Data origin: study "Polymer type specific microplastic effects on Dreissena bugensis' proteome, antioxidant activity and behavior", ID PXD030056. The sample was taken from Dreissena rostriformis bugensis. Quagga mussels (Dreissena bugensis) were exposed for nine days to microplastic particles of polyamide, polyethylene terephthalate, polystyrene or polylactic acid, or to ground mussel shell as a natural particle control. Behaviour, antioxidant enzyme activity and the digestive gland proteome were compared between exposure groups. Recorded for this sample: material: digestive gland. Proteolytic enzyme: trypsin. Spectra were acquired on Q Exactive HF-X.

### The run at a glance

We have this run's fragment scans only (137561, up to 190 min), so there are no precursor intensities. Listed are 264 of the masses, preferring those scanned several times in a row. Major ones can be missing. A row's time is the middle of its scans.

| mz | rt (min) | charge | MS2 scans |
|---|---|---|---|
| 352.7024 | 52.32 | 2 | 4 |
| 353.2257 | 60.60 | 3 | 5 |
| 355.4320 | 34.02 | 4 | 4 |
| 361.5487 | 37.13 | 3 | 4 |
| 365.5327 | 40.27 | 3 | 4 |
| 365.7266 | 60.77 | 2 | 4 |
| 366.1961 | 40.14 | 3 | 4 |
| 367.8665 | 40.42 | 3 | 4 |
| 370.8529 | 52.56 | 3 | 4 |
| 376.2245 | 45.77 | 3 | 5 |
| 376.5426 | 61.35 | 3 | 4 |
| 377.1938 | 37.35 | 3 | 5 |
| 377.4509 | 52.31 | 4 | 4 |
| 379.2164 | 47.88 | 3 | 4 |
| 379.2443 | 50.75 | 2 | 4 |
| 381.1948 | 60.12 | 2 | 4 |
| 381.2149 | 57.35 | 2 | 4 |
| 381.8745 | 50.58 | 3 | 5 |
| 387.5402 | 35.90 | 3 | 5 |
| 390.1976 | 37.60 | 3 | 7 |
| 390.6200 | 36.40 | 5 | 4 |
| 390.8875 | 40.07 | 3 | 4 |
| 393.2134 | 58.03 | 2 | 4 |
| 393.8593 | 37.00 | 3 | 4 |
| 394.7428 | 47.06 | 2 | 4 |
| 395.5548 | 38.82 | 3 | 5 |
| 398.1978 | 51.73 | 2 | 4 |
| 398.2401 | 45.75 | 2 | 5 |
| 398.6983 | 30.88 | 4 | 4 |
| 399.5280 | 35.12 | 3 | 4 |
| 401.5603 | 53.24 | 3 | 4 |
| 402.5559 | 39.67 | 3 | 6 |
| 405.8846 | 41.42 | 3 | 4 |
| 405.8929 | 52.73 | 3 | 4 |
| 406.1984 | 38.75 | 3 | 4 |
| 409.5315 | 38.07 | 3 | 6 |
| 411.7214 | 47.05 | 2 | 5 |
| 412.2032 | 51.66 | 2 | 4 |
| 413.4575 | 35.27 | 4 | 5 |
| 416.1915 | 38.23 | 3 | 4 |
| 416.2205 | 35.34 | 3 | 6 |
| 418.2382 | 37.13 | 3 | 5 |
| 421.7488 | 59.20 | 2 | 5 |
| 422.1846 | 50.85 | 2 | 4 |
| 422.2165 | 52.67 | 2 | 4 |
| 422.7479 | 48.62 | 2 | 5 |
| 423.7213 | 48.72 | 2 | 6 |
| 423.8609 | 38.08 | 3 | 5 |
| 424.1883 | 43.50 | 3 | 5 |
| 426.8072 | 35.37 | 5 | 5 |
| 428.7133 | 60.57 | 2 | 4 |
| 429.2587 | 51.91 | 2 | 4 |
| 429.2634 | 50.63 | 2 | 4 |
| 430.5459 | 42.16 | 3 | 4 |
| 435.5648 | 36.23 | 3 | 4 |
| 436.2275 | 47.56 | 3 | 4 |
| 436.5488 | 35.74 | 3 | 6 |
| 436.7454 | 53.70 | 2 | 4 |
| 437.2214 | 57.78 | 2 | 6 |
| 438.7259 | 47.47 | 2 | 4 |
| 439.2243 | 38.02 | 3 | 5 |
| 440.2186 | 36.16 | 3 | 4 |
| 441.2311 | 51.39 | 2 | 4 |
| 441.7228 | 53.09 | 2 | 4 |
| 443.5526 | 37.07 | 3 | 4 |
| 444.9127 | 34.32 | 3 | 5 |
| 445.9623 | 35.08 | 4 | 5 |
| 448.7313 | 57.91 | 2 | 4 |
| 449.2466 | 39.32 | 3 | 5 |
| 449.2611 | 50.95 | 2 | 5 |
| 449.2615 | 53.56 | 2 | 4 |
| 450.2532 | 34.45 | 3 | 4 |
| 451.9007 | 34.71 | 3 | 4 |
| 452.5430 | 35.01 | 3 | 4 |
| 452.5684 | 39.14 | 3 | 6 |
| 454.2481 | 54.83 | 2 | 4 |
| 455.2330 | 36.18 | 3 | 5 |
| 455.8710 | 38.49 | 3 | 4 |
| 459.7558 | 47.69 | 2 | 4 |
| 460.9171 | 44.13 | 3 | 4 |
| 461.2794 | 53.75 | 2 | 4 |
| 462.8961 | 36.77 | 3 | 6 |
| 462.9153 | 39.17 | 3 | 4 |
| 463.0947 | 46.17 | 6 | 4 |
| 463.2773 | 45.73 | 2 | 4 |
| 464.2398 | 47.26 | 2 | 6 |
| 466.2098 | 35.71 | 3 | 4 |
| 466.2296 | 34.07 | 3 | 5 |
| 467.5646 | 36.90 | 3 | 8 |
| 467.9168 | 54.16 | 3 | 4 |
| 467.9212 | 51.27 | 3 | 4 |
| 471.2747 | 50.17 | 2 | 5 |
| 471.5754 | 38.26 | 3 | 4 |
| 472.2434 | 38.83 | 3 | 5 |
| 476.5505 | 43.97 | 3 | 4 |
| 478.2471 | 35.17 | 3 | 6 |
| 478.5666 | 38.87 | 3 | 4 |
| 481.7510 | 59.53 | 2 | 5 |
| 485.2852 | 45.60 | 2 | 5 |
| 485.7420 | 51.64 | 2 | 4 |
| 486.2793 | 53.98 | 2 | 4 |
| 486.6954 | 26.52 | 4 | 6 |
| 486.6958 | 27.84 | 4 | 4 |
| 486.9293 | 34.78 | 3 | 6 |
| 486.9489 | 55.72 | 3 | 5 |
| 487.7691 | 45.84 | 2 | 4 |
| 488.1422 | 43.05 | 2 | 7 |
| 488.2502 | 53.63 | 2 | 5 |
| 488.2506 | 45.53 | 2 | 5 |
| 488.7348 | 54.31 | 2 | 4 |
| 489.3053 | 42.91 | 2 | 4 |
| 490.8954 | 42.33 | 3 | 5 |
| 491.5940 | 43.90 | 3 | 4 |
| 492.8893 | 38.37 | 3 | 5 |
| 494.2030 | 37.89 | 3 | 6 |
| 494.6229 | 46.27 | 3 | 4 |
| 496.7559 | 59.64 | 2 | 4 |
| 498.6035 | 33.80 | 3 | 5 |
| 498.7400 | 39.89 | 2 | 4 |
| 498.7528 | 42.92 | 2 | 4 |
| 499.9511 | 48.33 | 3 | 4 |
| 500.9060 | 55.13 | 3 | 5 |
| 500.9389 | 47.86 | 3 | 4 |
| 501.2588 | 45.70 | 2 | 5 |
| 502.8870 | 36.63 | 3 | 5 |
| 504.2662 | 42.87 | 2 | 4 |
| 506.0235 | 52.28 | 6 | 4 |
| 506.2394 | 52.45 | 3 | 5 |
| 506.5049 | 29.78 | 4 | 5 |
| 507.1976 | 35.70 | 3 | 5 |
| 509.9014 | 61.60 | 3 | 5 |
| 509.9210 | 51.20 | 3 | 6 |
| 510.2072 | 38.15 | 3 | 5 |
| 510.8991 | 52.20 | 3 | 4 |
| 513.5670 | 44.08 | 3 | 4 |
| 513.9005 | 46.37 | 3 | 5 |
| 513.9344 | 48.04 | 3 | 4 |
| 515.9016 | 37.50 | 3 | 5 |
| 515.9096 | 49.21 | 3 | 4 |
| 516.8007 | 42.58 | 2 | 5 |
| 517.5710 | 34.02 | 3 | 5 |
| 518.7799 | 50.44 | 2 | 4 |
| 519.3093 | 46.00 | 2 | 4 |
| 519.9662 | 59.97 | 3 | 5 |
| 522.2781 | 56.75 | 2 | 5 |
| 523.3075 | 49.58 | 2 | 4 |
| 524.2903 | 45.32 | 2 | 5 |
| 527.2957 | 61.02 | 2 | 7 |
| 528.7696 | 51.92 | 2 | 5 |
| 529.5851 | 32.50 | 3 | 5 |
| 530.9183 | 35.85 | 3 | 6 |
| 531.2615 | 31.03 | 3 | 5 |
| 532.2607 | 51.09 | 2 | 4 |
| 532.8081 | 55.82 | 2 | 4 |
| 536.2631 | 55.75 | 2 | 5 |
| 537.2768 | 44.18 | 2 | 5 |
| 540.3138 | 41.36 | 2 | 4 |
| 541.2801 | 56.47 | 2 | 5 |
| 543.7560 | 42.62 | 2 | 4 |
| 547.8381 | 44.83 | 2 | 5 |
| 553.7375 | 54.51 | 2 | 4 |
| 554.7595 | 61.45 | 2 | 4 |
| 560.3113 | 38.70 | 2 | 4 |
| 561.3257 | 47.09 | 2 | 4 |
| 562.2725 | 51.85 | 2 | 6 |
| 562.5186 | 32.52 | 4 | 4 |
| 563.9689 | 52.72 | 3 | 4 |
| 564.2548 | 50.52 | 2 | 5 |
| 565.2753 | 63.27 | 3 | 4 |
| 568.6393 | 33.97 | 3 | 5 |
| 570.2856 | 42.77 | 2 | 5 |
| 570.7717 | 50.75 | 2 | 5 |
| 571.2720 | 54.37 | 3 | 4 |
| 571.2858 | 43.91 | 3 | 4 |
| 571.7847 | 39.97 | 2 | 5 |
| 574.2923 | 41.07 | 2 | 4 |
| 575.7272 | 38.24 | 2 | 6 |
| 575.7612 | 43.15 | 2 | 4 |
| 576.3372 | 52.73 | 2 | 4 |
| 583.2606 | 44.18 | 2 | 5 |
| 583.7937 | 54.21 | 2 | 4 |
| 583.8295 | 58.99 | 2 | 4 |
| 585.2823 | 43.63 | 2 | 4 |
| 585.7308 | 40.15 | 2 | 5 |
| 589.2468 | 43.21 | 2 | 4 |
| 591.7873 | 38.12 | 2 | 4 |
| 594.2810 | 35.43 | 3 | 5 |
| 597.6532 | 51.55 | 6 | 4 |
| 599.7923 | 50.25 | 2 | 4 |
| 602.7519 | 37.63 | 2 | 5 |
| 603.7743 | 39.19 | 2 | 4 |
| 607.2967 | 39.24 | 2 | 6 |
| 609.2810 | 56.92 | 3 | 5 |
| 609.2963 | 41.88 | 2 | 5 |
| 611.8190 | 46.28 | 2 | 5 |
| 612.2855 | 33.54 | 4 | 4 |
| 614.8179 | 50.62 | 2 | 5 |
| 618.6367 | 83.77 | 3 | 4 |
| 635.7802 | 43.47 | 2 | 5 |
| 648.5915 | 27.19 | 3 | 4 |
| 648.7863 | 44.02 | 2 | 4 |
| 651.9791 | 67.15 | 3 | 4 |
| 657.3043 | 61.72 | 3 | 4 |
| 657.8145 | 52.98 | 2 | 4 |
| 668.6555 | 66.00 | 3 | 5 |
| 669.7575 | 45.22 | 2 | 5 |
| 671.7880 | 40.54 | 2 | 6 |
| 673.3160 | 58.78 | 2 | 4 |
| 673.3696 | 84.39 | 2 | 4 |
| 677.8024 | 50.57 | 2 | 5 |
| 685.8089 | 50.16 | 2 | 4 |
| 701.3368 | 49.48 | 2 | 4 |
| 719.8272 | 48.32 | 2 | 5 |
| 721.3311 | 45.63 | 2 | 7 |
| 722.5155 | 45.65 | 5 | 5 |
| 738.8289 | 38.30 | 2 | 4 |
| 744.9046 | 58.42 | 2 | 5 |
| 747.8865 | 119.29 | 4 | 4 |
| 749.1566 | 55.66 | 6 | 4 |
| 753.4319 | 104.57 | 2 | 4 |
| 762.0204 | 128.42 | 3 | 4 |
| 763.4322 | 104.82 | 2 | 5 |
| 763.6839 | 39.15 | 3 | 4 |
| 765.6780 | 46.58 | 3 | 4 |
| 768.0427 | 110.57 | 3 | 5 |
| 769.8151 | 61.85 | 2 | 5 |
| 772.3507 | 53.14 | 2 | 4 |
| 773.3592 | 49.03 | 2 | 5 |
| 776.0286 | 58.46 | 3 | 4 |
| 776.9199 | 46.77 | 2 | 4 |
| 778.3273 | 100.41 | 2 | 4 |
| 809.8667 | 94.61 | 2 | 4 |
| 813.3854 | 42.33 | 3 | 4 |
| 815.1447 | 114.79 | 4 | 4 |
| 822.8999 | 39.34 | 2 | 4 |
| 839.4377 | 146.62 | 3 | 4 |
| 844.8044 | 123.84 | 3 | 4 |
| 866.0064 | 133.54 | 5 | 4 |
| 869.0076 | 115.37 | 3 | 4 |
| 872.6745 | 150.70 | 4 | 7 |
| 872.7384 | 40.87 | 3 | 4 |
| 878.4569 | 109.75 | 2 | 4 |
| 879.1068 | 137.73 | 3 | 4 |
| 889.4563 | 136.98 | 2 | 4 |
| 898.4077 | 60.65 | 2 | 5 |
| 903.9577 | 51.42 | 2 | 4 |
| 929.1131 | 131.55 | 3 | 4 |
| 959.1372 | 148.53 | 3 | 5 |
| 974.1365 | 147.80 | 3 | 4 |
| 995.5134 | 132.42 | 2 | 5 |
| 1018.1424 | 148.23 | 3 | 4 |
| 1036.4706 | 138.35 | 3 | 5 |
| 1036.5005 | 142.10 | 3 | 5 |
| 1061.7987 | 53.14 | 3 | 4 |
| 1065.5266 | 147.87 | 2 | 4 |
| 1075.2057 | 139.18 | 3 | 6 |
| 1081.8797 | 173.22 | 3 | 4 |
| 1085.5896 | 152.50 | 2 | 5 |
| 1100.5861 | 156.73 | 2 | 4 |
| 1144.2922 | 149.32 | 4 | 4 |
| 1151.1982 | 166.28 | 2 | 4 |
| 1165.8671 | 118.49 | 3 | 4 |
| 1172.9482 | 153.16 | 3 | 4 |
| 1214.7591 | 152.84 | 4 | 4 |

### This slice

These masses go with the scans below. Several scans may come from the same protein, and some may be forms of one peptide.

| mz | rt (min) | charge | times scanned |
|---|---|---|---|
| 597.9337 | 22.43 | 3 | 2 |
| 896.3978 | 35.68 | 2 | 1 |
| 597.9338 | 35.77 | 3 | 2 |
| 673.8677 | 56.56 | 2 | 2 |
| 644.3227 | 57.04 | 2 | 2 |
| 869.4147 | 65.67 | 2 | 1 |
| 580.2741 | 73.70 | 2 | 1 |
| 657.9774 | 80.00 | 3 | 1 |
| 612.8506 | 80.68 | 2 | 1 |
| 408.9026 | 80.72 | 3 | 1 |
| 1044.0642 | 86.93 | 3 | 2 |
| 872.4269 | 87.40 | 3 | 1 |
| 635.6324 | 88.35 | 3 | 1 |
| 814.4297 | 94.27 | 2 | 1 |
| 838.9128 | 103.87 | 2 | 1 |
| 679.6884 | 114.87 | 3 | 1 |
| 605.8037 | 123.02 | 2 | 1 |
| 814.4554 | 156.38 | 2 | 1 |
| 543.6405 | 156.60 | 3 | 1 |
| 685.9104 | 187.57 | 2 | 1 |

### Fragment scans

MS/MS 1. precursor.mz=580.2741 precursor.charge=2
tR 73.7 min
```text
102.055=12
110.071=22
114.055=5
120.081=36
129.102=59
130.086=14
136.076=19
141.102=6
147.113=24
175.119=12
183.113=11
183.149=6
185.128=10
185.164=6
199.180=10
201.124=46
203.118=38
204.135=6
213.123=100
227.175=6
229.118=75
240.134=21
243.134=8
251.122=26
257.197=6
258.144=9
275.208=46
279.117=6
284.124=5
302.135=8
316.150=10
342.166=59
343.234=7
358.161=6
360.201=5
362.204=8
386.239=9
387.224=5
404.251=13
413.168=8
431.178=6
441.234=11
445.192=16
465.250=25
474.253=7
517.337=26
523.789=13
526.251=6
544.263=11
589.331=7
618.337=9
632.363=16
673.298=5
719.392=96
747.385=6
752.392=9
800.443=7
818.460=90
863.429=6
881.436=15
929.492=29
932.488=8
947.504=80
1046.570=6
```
Potential peptides:
* FMEYNLNTK 90%
Source protein: Prefoldin subunit 3 (DPMN_040951, A0A9D4HVI8, Dreissena polymorpha)
Ions assigned:
mz,ion
147.11,y1
362.20,y3
589.33,y5
752.39,y6
881.44,y7
279.12,b2
129.10,y1-H2O
130.09,y1-NH3
863.43,y7-H2O
251.12,a2
102.06,imm E
120.08,imm F
136.08,imm Y

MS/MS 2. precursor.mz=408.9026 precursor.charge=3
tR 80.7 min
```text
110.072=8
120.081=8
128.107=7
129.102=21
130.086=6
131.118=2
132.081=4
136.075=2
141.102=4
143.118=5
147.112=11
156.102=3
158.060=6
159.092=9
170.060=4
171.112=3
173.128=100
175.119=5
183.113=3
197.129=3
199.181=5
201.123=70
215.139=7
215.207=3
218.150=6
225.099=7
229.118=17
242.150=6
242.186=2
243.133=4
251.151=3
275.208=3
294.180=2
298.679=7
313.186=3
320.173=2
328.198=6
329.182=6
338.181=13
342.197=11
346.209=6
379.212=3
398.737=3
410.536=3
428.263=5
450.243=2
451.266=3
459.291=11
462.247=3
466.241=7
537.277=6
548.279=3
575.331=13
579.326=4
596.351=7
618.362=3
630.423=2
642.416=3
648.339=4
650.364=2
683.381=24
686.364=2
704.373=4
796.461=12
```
Potential peptides:
* SLDIISHLQAK 99%
Source protein: Prefoldin subunit 3 (DPMN_040951, A0A9D4HVI8, Dreissena polymorpha)
Ions assigned:
mz,ion
147.11,y1
218.15,y2
346.21,y3
459.29,y4
596.35,y5
298.68,y5++
683.38,y6
342.20,y6++
796.46,y7
398.74,y7++
201.12,b2
129.10,y1-H2O
130.09,y1-NH3
328.20,y3-H2O
329.18,y3-NH3
579.33,y5-NH3
183.11,b2-H2O
173.13,a2
225.10,internal SH
229.12,internal LD
242.15,internal LQ
251.15,internal HL
313.19,internal LQA
320.17,internal ISH-H2O
338.18,internal ISH
450.24,internal HLQA
451.27,internal IISH
466.24,internal SHLQ
110.07,imm H

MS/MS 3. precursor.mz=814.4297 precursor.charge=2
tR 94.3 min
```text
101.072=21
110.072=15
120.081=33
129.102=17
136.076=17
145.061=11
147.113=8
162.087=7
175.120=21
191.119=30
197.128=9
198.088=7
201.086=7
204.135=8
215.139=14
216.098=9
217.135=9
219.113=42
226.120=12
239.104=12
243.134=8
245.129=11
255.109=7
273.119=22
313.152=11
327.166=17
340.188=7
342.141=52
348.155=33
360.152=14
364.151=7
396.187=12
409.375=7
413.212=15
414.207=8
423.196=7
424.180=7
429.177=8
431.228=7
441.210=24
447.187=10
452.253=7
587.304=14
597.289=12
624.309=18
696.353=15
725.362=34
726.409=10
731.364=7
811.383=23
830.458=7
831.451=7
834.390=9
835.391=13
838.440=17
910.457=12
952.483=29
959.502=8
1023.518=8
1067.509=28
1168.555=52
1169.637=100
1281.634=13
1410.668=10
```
Potential peptides:
* SGQSVPLEEQVDVLK 99%
Source protein: Kinesin-like protein (DPMN_149554, A0A9D4FG70, Dreissena polymorpha)
Ions assigned:
mz,ion
147.11,y1
830.46,y7
959.50,y8
1169.64,y10
145.06,b2
273.12,b3
360.15,b4
129.10,y1-H2O
255.11,b3-H2O
342.14,b4-H2O
441.21,b5-H2O
245.13,a3
340.19,internal PLE
597.29,internal PLEEQ
696.35,internal PLEEQV
101.07,imm Q

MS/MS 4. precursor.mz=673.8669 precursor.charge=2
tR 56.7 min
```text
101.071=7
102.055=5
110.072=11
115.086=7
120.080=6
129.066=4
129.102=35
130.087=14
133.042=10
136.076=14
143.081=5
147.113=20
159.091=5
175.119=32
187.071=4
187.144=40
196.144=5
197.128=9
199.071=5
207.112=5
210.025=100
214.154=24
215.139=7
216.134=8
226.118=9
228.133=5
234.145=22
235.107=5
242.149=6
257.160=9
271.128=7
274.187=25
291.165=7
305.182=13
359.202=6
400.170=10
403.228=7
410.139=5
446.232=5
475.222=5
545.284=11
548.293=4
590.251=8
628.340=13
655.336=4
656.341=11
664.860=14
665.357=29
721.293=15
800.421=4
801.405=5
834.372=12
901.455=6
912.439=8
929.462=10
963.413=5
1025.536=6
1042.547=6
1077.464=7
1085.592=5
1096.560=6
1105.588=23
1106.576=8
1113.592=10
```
Potential peptides:
* QISSLRDEIASK 99%
Source protein: Kinesin-like protein (DPMN_149554, A0A9D4FG70, Dreissena polymorpha)
Ions assigned:
mz,ion
147.11,y1
234.15,y2
305.18,y3
1105.59,y10
242.15,b2
800.42,b7
929.46,b8
1042.55,b9
1113.59,b10
129.10,y1-H2O
130.09,y1-NH3
216.13,y2-H2O
801.41,y7-NH3
912.44,b8-NH3
1025.54,b9-NH3
1096.56,b10-NH3
548.29,b10-H2O++
101.07,a1
214.15,a2
1085.59,a10
664.86,parent-H2O++
665.36,parent-NH3++
102.06,imm E
Likely also present: AAENELMDANDR, 2+, precursor 674.79. Ions: b2 143.08, y1 175.12, y4 475.22, y5 590.25, y6 721.29, y7 834.37, y8 963.41, y9 1077.46

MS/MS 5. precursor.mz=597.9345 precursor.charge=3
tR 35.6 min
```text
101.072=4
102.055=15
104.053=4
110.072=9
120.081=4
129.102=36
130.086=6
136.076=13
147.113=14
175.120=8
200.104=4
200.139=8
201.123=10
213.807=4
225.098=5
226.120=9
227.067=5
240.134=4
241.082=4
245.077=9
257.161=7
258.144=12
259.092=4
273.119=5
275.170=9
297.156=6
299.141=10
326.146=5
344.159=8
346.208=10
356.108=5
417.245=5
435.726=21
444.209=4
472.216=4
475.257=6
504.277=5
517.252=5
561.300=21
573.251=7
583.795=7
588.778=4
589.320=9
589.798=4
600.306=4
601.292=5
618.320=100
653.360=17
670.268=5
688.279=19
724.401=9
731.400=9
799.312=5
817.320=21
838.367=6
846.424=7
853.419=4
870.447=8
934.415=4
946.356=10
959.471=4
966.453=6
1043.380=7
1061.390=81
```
Potential peptides: none found

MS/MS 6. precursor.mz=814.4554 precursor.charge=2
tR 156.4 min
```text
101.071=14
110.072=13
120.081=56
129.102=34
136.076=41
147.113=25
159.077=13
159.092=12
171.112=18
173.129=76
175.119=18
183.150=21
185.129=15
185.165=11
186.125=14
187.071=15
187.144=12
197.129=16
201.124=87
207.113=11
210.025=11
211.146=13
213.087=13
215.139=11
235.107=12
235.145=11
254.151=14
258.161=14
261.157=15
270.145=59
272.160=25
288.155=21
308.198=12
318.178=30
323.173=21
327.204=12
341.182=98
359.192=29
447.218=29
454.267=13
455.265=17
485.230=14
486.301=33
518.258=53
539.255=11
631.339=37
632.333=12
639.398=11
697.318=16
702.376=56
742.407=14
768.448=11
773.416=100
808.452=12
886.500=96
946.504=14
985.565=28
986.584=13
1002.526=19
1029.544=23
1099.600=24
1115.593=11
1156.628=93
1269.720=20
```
Potential peptides:
* SLSALGNVIAALAEGNK 99%
Source protein: Kinesin-like protein (DPMN_149554, A0A9D4FG70, Dreissena polymorpha)
Ions assigned:
mz,ion
147.11,y1
261.16,y2
318.18,y3
447.22,y4
518.26,y5
631.34,y6
702.38,y7
773.42,y8
886.50,y9
985.57,y10
1099.60,y11
1156.63,y12
1269.72,y13
201.12,b2
288.16,b3
359.19,b4
742.41,b8
129.10,y1-H2O
270.15,b3-H2O
341.18,b4-H2O
454.27,b5-H2O
173.13,a2
159.08,internal SA
171.11,internal LG
185.13,internal AL
187.07,internal EG
254.15,internal LSA-H2O
272.16,internal LSA
327.20,internal NVI

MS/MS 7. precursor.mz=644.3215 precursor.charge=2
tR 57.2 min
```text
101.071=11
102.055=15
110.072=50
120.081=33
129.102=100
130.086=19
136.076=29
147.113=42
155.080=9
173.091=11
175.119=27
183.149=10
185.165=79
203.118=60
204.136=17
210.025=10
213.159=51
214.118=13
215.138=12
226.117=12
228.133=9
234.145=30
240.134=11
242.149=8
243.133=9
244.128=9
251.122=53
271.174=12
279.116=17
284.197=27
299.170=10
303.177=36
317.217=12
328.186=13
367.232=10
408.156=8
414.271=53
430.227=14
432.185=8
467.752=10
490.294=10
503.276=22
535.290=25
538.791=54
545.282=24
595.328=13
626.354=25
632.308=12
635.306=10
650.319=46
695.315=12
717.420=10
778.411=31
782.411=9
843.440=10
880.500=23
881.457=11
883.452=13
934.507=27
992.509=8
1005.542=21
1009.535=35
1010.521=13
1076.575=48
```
Compared with scan 1, this peptide measures about 128.09 Da heavier. Shared peaks include scan 1's b2 and y1. Shifted by that mass: that scan's y3 to 490.29 (y4 here), y5 to 717.42 (y6 here), y6 to 880.50 (y7 here), y7 to 1009.54 (y8 here).
Potential peptides:
* FMEYNLNTKK 99%
Source protein: Prefoldin subunit 3 (DPMN_040951, A0A9D4HVI8, Dreissena polymorpha)
Ions assigned:
mz,ion
147.11,y1
490.29,y4
717.42,y6
880.50,y7
1009.54,y8
279.12,b2
408.16,b3
129.10,y1-H2O
130.09,y1-NH3
992.51,y8-NH3
251.12,a2
635.31,parent-H2O++
102.06,imm E
120.08,imm F
136.08,imm Y

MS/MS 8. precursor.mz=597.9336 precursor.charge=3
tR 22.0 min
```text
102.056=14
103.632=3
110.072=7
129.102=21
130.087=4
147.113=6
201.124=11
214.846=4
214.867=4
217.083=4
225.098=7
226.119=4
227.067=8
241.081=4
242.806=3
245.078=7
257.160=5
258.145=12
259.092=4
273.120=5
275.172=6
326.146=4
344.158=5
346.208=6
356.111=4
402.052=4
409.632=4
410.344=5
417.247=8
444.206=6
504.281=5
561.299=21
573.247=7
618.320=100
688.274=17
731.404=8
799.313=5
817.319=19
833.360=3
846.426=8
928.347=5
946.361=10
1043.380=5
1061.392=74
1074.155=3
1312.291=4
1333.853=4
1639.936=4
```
Potential peptides: no peptide assigned

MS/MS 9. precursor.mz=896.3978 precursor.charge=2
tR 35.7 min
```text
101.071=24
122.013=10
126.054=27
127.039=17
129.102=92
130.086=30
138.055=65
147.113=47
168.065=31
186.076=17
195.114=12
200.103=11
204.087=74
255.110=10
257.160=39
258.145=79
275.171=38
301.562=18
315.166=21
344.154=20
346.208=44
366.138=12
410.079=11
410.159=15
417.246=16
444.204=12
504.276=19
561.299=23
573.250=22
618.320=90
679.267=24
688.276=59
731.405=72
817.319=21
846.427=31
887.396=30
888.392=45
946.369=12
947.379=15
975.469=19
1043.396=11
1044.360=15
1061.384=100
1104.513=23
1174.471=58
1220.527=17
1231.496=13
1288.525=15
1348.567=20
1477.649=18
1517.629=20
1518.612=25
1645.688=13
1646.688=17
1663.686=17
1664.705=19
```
Potential peptides: no confident match

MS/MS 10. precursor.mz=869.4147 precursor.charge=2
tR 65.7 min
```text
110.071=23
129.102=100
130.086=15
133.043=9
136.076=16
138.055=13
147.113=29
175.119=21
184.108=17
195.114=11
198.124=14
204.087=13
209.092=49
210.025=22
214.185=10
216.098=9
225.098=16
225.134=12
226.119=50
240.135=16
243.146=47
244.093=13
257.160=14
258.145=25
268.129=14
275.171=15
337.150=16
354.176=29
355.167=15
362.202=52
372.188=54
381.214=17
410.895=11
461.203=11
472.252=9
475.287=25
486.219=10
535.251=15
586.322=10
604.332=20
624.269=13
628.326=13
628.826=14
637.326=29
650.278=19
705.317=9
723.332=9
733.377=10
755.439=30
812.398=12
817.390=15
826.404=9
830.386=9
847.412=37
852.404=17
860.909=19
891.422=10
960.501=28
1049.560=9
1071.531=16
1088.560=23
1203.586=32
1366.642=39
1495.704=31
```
Potential peptides:
* NKEYDQLNEELSQK 99%
Source protein: Kinesin-like protein (DPMN_149554, A0A9D4FG70, Dreissena polymorpha)
Ions assigned:
mz,ion
147.11,y1
275.17,y2
362.20,y3
475.29,y4
604.33,y5
733.38,y6
847.41,y7
960.50,y8
1088.56,y9
1203.59,y10
1366.64,y11
1495.70,y12
812.40,y13++
243.15,b2
372.19,b3
535.25,b4
650.28,b5
891.42,b7
129.10,y1-H2O
130.09,y1-NH3
257.16,y2-H2O
258.15,y2-NH3
586.32,y5-H2O
830.39,y7-NH3
1071.53,y9-NH3
225.13,b2-H2O
226.12,b2-NH3
354.18,b3-H2O
723.33,b12-H2O++
860.91,parent-NH3++
216.10,internal SQ
244.09,internal DQ
486.22,internal LNEE
136.08,imm Y

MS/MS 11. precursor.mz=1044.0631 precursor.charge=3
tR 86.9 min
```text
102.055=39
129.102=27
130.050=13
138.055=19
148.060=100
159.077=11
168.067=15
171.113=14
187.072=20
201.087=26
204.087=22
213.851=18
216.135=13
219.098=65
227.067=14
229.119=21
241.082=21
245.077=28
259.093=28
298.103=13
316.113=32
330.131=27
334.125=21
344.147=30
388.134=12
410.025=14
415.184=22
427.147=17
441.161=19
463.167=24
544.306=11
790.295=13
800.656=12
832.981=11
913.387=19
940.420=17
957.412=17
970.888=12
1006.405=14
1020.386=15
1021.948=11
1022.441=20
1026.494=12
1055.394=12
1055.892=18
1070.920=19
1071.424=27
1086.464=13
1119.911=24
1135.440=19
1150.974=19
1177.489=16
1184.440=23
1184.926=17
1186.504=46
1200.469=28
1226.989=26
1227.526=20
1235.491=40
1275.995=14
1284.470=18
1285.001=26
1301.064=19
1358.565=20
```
Potential peptides: no confident match

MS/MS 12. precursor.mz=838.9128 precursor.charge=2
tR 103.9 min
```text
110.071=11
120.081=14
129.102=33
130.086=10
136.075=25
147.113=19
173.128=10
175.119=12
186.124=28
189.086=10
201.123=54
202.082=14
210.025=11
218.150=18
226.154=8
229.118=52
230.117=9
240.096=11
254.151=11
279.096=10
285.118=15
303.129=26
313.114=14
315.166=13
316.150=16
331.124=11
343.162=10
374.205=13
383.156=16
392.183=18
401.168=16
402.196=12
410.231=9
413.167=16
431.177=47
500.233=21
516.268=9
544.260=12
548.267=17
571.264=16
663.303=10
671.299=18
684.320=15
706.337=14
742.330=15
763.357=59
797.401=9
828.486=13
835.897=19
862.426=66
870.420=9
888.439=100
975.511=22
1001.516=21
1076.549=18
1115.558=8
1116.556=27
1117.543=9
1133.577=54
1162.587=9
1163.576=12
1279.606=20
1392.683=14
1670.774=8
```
Potential peptides:
* DLSDIGTIVGGNSAETK 90%
Source protein: Kinesin-like protein (DPMN_149554, A0A9D4FG70, Dreissena polymorpha)
Ions assigned:
mz,ion
147.11,y1
706.34,y7
763.36,y8
862.43,y9
975.51,y10
1076.55,y11
1133.58,y12
229.12,b2
316.15,b3
431.18,b4
544.26,b5
129.10,y1-H2O
130.09,y1-NH3
1115.56,y12-H2O
1116.56,y12-NH3
413.17,b4-H2O
684.32,b7-H2O
797.40,b8-H2O
201.12,a2
516.27,a5
202.08,internal NS

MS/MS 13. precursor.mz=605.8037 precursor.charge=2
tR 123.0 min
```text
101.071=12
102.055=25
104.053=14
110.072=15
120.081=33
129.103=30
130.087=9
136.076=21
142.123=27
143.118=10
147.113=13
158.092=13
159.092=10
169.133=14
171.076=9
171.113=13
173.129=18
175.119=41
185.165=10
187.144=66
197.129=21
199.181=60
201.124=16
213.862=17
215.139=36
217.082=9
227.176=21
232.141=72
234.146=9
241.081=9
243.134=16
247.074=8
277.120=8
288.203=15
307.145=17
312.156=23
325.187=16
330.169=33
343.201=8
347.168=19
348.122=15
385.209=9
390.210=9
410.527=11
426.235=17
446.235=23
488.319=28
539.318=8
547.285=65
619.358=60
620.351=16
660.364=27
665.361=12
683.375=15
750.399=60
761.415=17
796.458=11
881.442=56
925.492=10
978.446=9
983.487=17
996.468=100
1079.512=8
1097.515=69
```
Potential peptides:
* ITDMMMSLLR 99%
Source protein: Kinesin-like protein (DPMN_149554, A0A9D4FG70, Dreissena polymorpha)
Ions assigned:
mz,ion
175.12,y1
288.20,y2
488.32,y4
619.36,y5
750.40,y6
881.44,y7
996.47,y8
1097.52,y9
215.14,b2
330.17,b3
158.09,y1-NH3
1079.51,y9-H2O
197.13,b2-H2O
312.16,b3-H2O
187.14,a2
173.13,internal SL-CO
199.18,internal LL-CO
201.12,internal SL
217.08,internal TD
227.18,internal LL
247.07,internal DM
348.12,internal TDM
104.05,imm M

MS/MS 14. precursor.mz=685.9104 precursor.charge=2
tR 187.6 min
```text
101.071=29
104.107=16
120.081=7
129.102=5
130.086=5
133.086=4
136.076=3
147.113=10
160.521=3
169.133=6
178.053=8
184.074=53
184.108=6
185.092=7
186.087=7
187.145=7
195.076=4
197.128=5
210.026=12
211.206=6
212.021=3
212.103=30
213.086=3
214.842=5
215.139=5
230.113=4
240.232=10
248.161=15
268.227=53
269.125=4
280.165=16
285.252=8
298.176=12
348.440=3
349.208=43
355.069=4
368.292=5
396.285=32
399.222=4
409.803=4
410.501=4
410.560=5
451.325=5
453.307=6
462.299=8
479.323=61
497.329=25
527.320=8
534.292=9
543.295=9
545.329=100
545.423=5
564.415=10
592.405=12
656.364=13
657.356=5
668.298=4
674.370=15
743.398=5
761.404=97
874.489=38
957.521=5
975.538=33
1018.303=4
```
Potential peptides: unknown

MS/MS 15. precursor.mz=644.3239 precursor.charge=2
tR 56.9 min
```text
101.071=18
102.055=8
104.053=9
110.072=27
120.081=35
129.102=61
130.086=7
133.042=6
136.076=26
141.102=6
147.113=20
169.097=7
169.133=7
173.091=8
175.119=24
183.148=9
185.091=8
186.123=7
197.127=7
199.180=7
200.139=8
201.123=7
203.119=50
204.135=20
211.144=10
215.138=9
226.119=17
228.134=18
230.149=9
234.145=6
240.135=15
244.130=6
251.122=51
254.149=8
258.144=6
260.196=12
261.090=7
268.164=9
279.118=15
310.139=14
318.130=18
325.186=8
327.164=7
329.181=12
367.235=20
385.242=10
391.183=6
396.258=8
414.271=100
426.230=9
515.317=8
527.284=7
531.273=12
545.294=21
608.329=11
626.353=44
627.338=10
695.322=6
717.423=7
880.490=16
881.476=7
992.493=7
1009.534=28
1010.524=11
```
The same precursor as scan 7 and at about the same time. Shared peaks include scan 7's b2, y1, y6, y7 and y8.
Potential peptides:
* FMEYNLNTKK 90%
Source protein: Prefoldin subunit 3 (DPMN_040951, A0A9D4HVI8, Dreissena polymorpha)
Ions assigned:
mz,ion
147.11,y1
717.42,y6
880.49,y7
1009.53,y8
279.12,b2
129.10,y1-H2O
130.09,y1-NH3
992.49,y8-NH3
251.12,a2
329.18,internal LNT
102.06,imm E
104.05,imm M
120.08,imm F
136.08,imm Y

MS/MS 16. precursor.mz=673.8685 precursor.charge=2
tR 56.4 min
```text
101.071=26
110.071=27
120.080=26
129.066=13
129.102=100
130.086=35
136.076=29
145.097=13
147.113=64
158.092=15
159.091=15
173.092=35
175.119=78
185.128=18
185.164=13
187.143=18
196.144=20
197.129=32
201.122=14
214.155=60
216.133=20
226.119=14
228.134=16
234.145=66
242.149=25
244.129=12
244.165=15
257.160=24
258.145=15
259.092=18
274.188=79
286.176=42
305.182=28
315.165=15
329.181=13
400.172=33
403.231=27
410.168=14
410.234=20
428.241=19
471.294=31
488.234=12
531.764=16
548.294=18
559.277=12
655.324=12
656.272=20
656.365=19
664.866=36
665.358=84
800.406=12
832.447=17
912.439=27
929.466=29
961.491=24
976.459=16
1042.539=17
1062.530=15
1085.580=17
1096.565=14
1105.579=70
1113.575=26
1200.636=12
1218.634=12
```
Same precursor as scan 4 and at about the same time. Recurring here: that scan's b2, b8, b9, b10, y1, y2, y3 and y10.
Potential peptides:
* QISSLRDEIASK 99%
Source protein: Kinesin-like protein (DPMN_149554, A0A9D4FG70, Dreissena polymorpha)
Ions assigned:
mz,ion
147.11,y1
234.15,y2
305.18,y3
1105.58,y10
242.15,b2
329.18,b3
929.47,b8
1042.54,b9
1113.58,b10
1200.64,b11
129.10,y1-H2O
130.09,y1-NH3
216.13,y2-H2O
912.44,b8-NH3
1096.57,b10-NH3
548.29,b10-H2O++
101.07,a1
214.16,a2
664.87,parent-H2O++
665.36,parent-NH3++

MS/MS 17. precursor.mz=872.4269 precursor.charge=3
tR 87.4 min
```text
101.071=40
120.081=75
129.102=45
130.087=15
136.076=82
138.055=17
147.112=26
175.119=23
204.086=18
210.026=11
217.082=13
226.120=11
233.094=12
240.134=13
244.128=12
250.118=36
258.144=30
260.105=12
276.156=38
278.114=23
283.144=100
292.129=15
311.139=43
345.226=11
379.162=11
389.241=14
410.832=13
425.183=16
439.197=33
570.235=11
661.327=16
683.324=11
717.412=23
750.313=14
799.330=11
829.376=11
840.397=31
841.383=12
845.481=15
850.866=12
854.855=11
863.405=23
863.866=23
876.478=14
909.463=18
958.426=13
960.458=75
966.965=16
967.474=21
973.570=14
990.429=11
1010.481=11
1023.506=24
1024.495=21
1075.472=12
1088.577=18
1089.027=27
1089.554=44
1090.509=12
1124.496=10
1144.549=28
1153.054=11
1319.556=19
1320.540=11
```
Potential peptides:
* FYQMLDDKDEEIDKQSQLIEK 99%
Source protein: Kinesin-like protein (DPMN_149554, A0A9D4FG70, Dreissena polymorpha)
Ions assigned:
mz,ion
147.11,y1
276.16,y2
389.24,y3
717.41,y6
845.48,y7
973.57,y8
1088.58,y9
909.46,y15++
966.97,y16++
1023.51,y17++
1089.03,y18++
1153.05,y19++
311.14,b2
439.20,b3
570.24,b4
683.32,b5
129.10,y1-H2O
130.09,y1-NH3
258.14,y2-H2O
1144.55,y19-NH3++
283.14,a2
244.13,internal DK
260.11,internal QM
292.13,internal YQ
101.07,imm Q
120.08,imm F
136.08,imm Y
967.47,y16++ M+1

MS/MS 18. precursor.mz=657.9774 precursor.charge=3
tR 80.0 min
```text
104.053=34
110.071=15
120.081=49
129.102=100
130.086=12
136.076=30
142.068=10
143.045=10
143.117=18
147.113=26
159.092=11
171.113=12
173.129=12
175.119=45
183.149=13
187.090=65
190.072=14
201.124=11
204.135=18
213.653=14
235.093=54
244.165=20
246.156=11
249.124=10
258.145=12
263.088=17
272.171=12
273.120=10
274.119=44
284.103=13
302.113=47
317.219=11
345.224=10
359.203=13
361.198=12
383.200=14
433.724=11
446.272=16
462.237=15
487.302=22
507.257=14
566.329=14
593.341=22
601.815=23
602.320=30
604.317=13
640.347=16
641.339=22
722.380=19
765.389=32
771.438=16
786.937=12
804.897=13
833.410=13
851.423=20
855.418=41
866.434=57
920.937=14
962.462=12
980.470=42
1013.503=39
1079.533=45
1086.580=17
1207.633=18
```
Potential peptides:
* MMTGNTEKVEEEFTVAR 99%
Source protein: Kinesin-like protein (DPMN_149554, A0A9D4FG70, Dreissena polymorpha)
Ions assigned:
mz,ion
175.12,y1
246.16,y2
345.22,y3
446.27,y4
593.34,y5
722.38,y6
851.42,y7
980.47,y8
1079.53,y9
1207.63,y10
604.32,y10++
804.90,y14++
855.42,y15++
920.94,y16++
263.09,b2
833.41,y7-H2O
962.46,y8-H2O
235.09,a2
273.12,internal TGN
104.05,imm M
120.08,imm F

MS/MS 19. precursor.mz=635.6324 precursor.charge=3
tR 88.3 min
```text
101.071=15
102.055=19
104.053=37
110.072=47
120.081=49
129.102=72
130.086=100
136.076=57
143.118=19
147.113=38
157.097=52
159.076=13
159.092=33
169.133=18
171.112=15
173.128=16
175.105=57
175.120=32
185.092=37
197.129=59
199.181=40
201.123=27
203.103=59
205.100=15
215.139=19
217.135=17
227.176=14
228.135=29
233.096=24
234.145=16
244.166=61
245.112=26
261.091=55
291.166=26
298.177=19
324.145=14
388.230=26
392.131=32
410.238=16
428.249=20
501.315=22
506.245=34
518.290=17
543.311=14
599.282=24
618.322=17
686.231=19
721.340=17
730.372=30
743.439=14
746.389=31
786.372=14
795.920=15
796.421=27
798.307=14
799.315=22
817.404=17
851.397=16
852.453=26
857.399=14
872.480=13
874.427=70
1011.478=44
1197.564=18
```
Potential peptides:
* MEQQMQEQEELIAAAR 90%
Source protein: Kinesin-like protein (DPMN_149554, A0A9D4FG70, Dreissena polymorpha)
Ions assigned:
mz,ion
175.12,y1
388.23,y4
501.32,y5
743.44,y7
872.48,y8
261.09,b2
233.10,a2
101.07,imm Q
102.06,imm E
104.05,imm M

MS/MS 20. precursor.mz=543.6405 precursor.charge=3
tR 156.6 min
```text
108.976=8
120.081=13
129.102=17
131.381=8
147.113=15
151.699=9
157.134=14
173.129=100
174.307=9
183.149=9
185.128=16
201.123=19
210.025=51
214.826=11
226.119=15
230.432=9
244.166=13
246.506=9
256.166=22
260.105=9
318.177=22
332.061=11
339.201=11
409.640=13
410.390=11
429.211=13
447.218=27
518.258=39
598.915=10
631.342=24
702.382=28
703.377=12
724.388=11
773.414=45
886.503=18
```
Potential peptides:
* SLSALGNVIAALAEGNK at M+1 99%
Source protein: Kinesin-like protein (DPMN_149554, A0A9D4FG70, Dreissena polymorpha)
Ions assigned:
mz,ion
147.11,y1
318.18,y3
447.22,y4
518.26,y5
631.34,y6
702.38,y7
773.41,y8
886.50,y9
201.12,b2
129.10,y1-H2O
429.21,y4-H2O
173.13,a2
157.13,internal AL-CO
185.13,internal AL
256.17,internal IAA

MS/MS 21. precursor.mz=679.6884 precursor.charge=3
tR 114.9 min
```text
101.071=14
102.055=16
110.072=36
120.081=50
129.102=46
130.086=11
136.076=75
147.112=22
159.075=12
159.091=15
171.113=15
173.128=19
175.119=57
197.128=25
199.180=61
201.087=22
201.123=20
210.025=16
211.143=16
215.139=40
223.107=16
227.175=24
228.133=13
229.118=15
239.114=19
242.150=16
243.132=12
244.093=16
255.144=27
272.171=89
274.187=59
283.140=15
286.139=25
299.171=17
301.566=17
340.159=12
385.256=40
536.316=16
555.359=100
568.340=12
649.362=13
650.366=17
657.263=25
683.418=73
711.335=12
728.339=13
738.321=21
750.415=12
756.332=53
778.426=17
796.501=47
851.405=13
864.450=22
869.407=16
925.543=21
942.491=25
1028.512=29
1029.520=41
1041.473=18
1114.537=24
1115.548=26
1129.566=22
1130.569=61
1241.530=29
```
Potential peptides:
* THTMEGVLGDAELQGIIPR 99%
Source protein: Kinesin-like protein (DPMN_149554, A0A9D4FG70, Dreissena polymorpha)
Ions assigned:
mz,ion
175.12,y1
272.17,y2
385.26,y3
555.36,y5
683.42,y6
796.50,y7
925.54,y8
239.11,b2
340.16,b3
657.26,b6
756.33,b7
869.41,b8
1041.47,b10
1241.53,b12
255.14,y2-NH3
738.32,b7-H2O
851.41,b8-H2O
728.34,a7
244.09,internal GDA
286.14,internal EGV
299.17,internal LQG
101.07,imm Q
102.06,imm E
110.07,imm H

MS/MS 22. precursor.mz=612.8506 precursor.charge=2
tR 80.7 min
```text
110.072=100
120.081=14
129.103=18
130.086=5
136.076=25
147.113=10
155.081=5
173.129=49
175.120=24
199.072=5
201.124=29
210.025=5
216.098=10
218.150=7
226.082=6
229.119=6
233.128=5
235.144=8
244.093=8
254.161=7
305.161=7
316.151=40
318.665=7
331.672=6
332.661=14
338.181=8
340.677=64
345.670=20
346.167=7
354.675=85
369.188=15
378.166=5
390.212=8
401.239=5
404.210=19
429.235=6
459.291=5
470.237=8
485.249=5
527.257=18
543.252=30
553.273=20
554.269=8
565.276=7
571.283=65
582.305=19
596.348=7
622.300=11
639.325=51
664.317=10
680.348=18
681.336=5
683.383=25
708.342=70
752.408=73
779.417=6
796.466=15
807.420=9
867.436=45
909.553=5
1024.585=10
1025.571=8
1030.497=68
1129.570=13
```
Same neutral mass as scan 2, at another charge and at about the same time. Recurring here: scan 2's b2, y1, y2, y4, y5, y6 and y7.
Potential peptides:
* SLDIISHLQAK 99%
Source protein: Prefoldin subunit 3 (DPMN_040951, A0A9D4HVI8, Dreissena polymorpha)
Ions assigned:
mz,ion
147.11,y1
218.15,y2
459.29,y4
596.35,y5
683.38,y6
796.47,y7
909.55,y8
1024.59,y9
201.12,b2
316.15,b3
429.24,b4
129.10,y1-H2O
130.09,y1-NH3
173.13,a2
401.24,a4
338.18,internal ISH
110.07,imm H

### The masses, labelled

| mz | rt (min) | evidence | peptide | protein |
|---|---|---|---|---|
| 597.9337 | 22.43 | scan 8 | unlabelled | - |
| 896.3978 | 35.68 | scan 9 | unlabelled | - |
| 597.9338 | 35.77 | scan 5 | unlabelled | - |
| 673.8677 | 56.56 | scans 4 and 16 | QISSLRDEIASK | Kinesin-like protein (A0A9D4FG70) |
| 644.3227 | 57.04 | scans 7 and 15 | FMEYNLNTKK | Prefoldin subunit 3 (A0A9D4HVI8) |
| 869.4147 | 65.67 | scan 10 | NKEYDQLNEELSQK | Kinesin-like protein (A0A9D4FG70) |
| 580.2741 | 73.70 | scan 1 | FMEYNLNTK | Prefoldin subunit 3 (A0A9D4HVI8) |
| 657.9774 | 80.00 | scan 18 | MMTGNTEKVEEEFTVAR | Kinesin-like protein (A0A9D4FG70) |
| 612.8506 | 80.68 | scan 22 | SLDIISHLQAK | Prefoldin subunit 3 (A0A9D4HVI8) |
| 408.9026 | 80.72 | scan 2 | SLDIISHLQAK | Prefoldin subunit 3 (A0A9D4HVI8) |
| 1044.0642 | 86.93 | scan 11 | unlabelled | - |
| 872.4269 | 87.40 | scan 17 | FYQMLDDKDEEIDKQSQLIEK | Kinesin-like protein (A0A9D4FG70) |
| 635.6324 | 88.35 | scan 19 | MEQQMQEQEELIAAAR | Kinesin-like protein (A0A9D4FG70) |
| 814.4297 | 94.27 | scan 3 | SGQSVPLEEQVDVLK | Kinesin-like protein (A0A9D4FG70) |
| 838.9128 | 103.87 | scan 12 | DLSDIGTIVGGNSAETK | Kinesin-like protein (A0A9D4FG70) |
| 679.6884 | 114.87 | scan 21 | THTMEGVLGDAELQGIIPR | Kinesin-like protein (A0A9D4FG70) |
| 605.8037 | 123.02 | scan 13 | ITDMMMSLLR | Kinesin-like protein (A0A9D4FG70) |
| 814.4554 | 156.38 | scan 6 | SLSALGNVIAALAEGNK | Kinesin-like protein (A0A9D4FG70) |
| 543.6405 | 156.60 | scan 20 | SLSALGNVIAALAEGNK at M+1 | Kinesin-like protein (A0A9D4FG70) |
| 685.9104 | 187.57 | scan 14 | unlabelled | - |

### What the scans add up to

- Scans 1, 2, 7, 15 and 22: 3 peptides of Prefoldin subunit 3 (DPMN_040951, A0A9D4HVI8, Dreissena polymorpha). These scans cover residues 55-64 and 77-87 of its 190 residues.
- Scans 3, 4, 6, 10, 12, 13, 16, 17, 18, 19, 20 and 21: 10 peptides of Kinesin-like protein (DPMN_149554, A0A9D4FG70, Dreissena polymorpha). These scans cover residues 104-122, 269-285, 383-397, 440-476, 525-538, 563-606 and 727-738 of its 970 residues.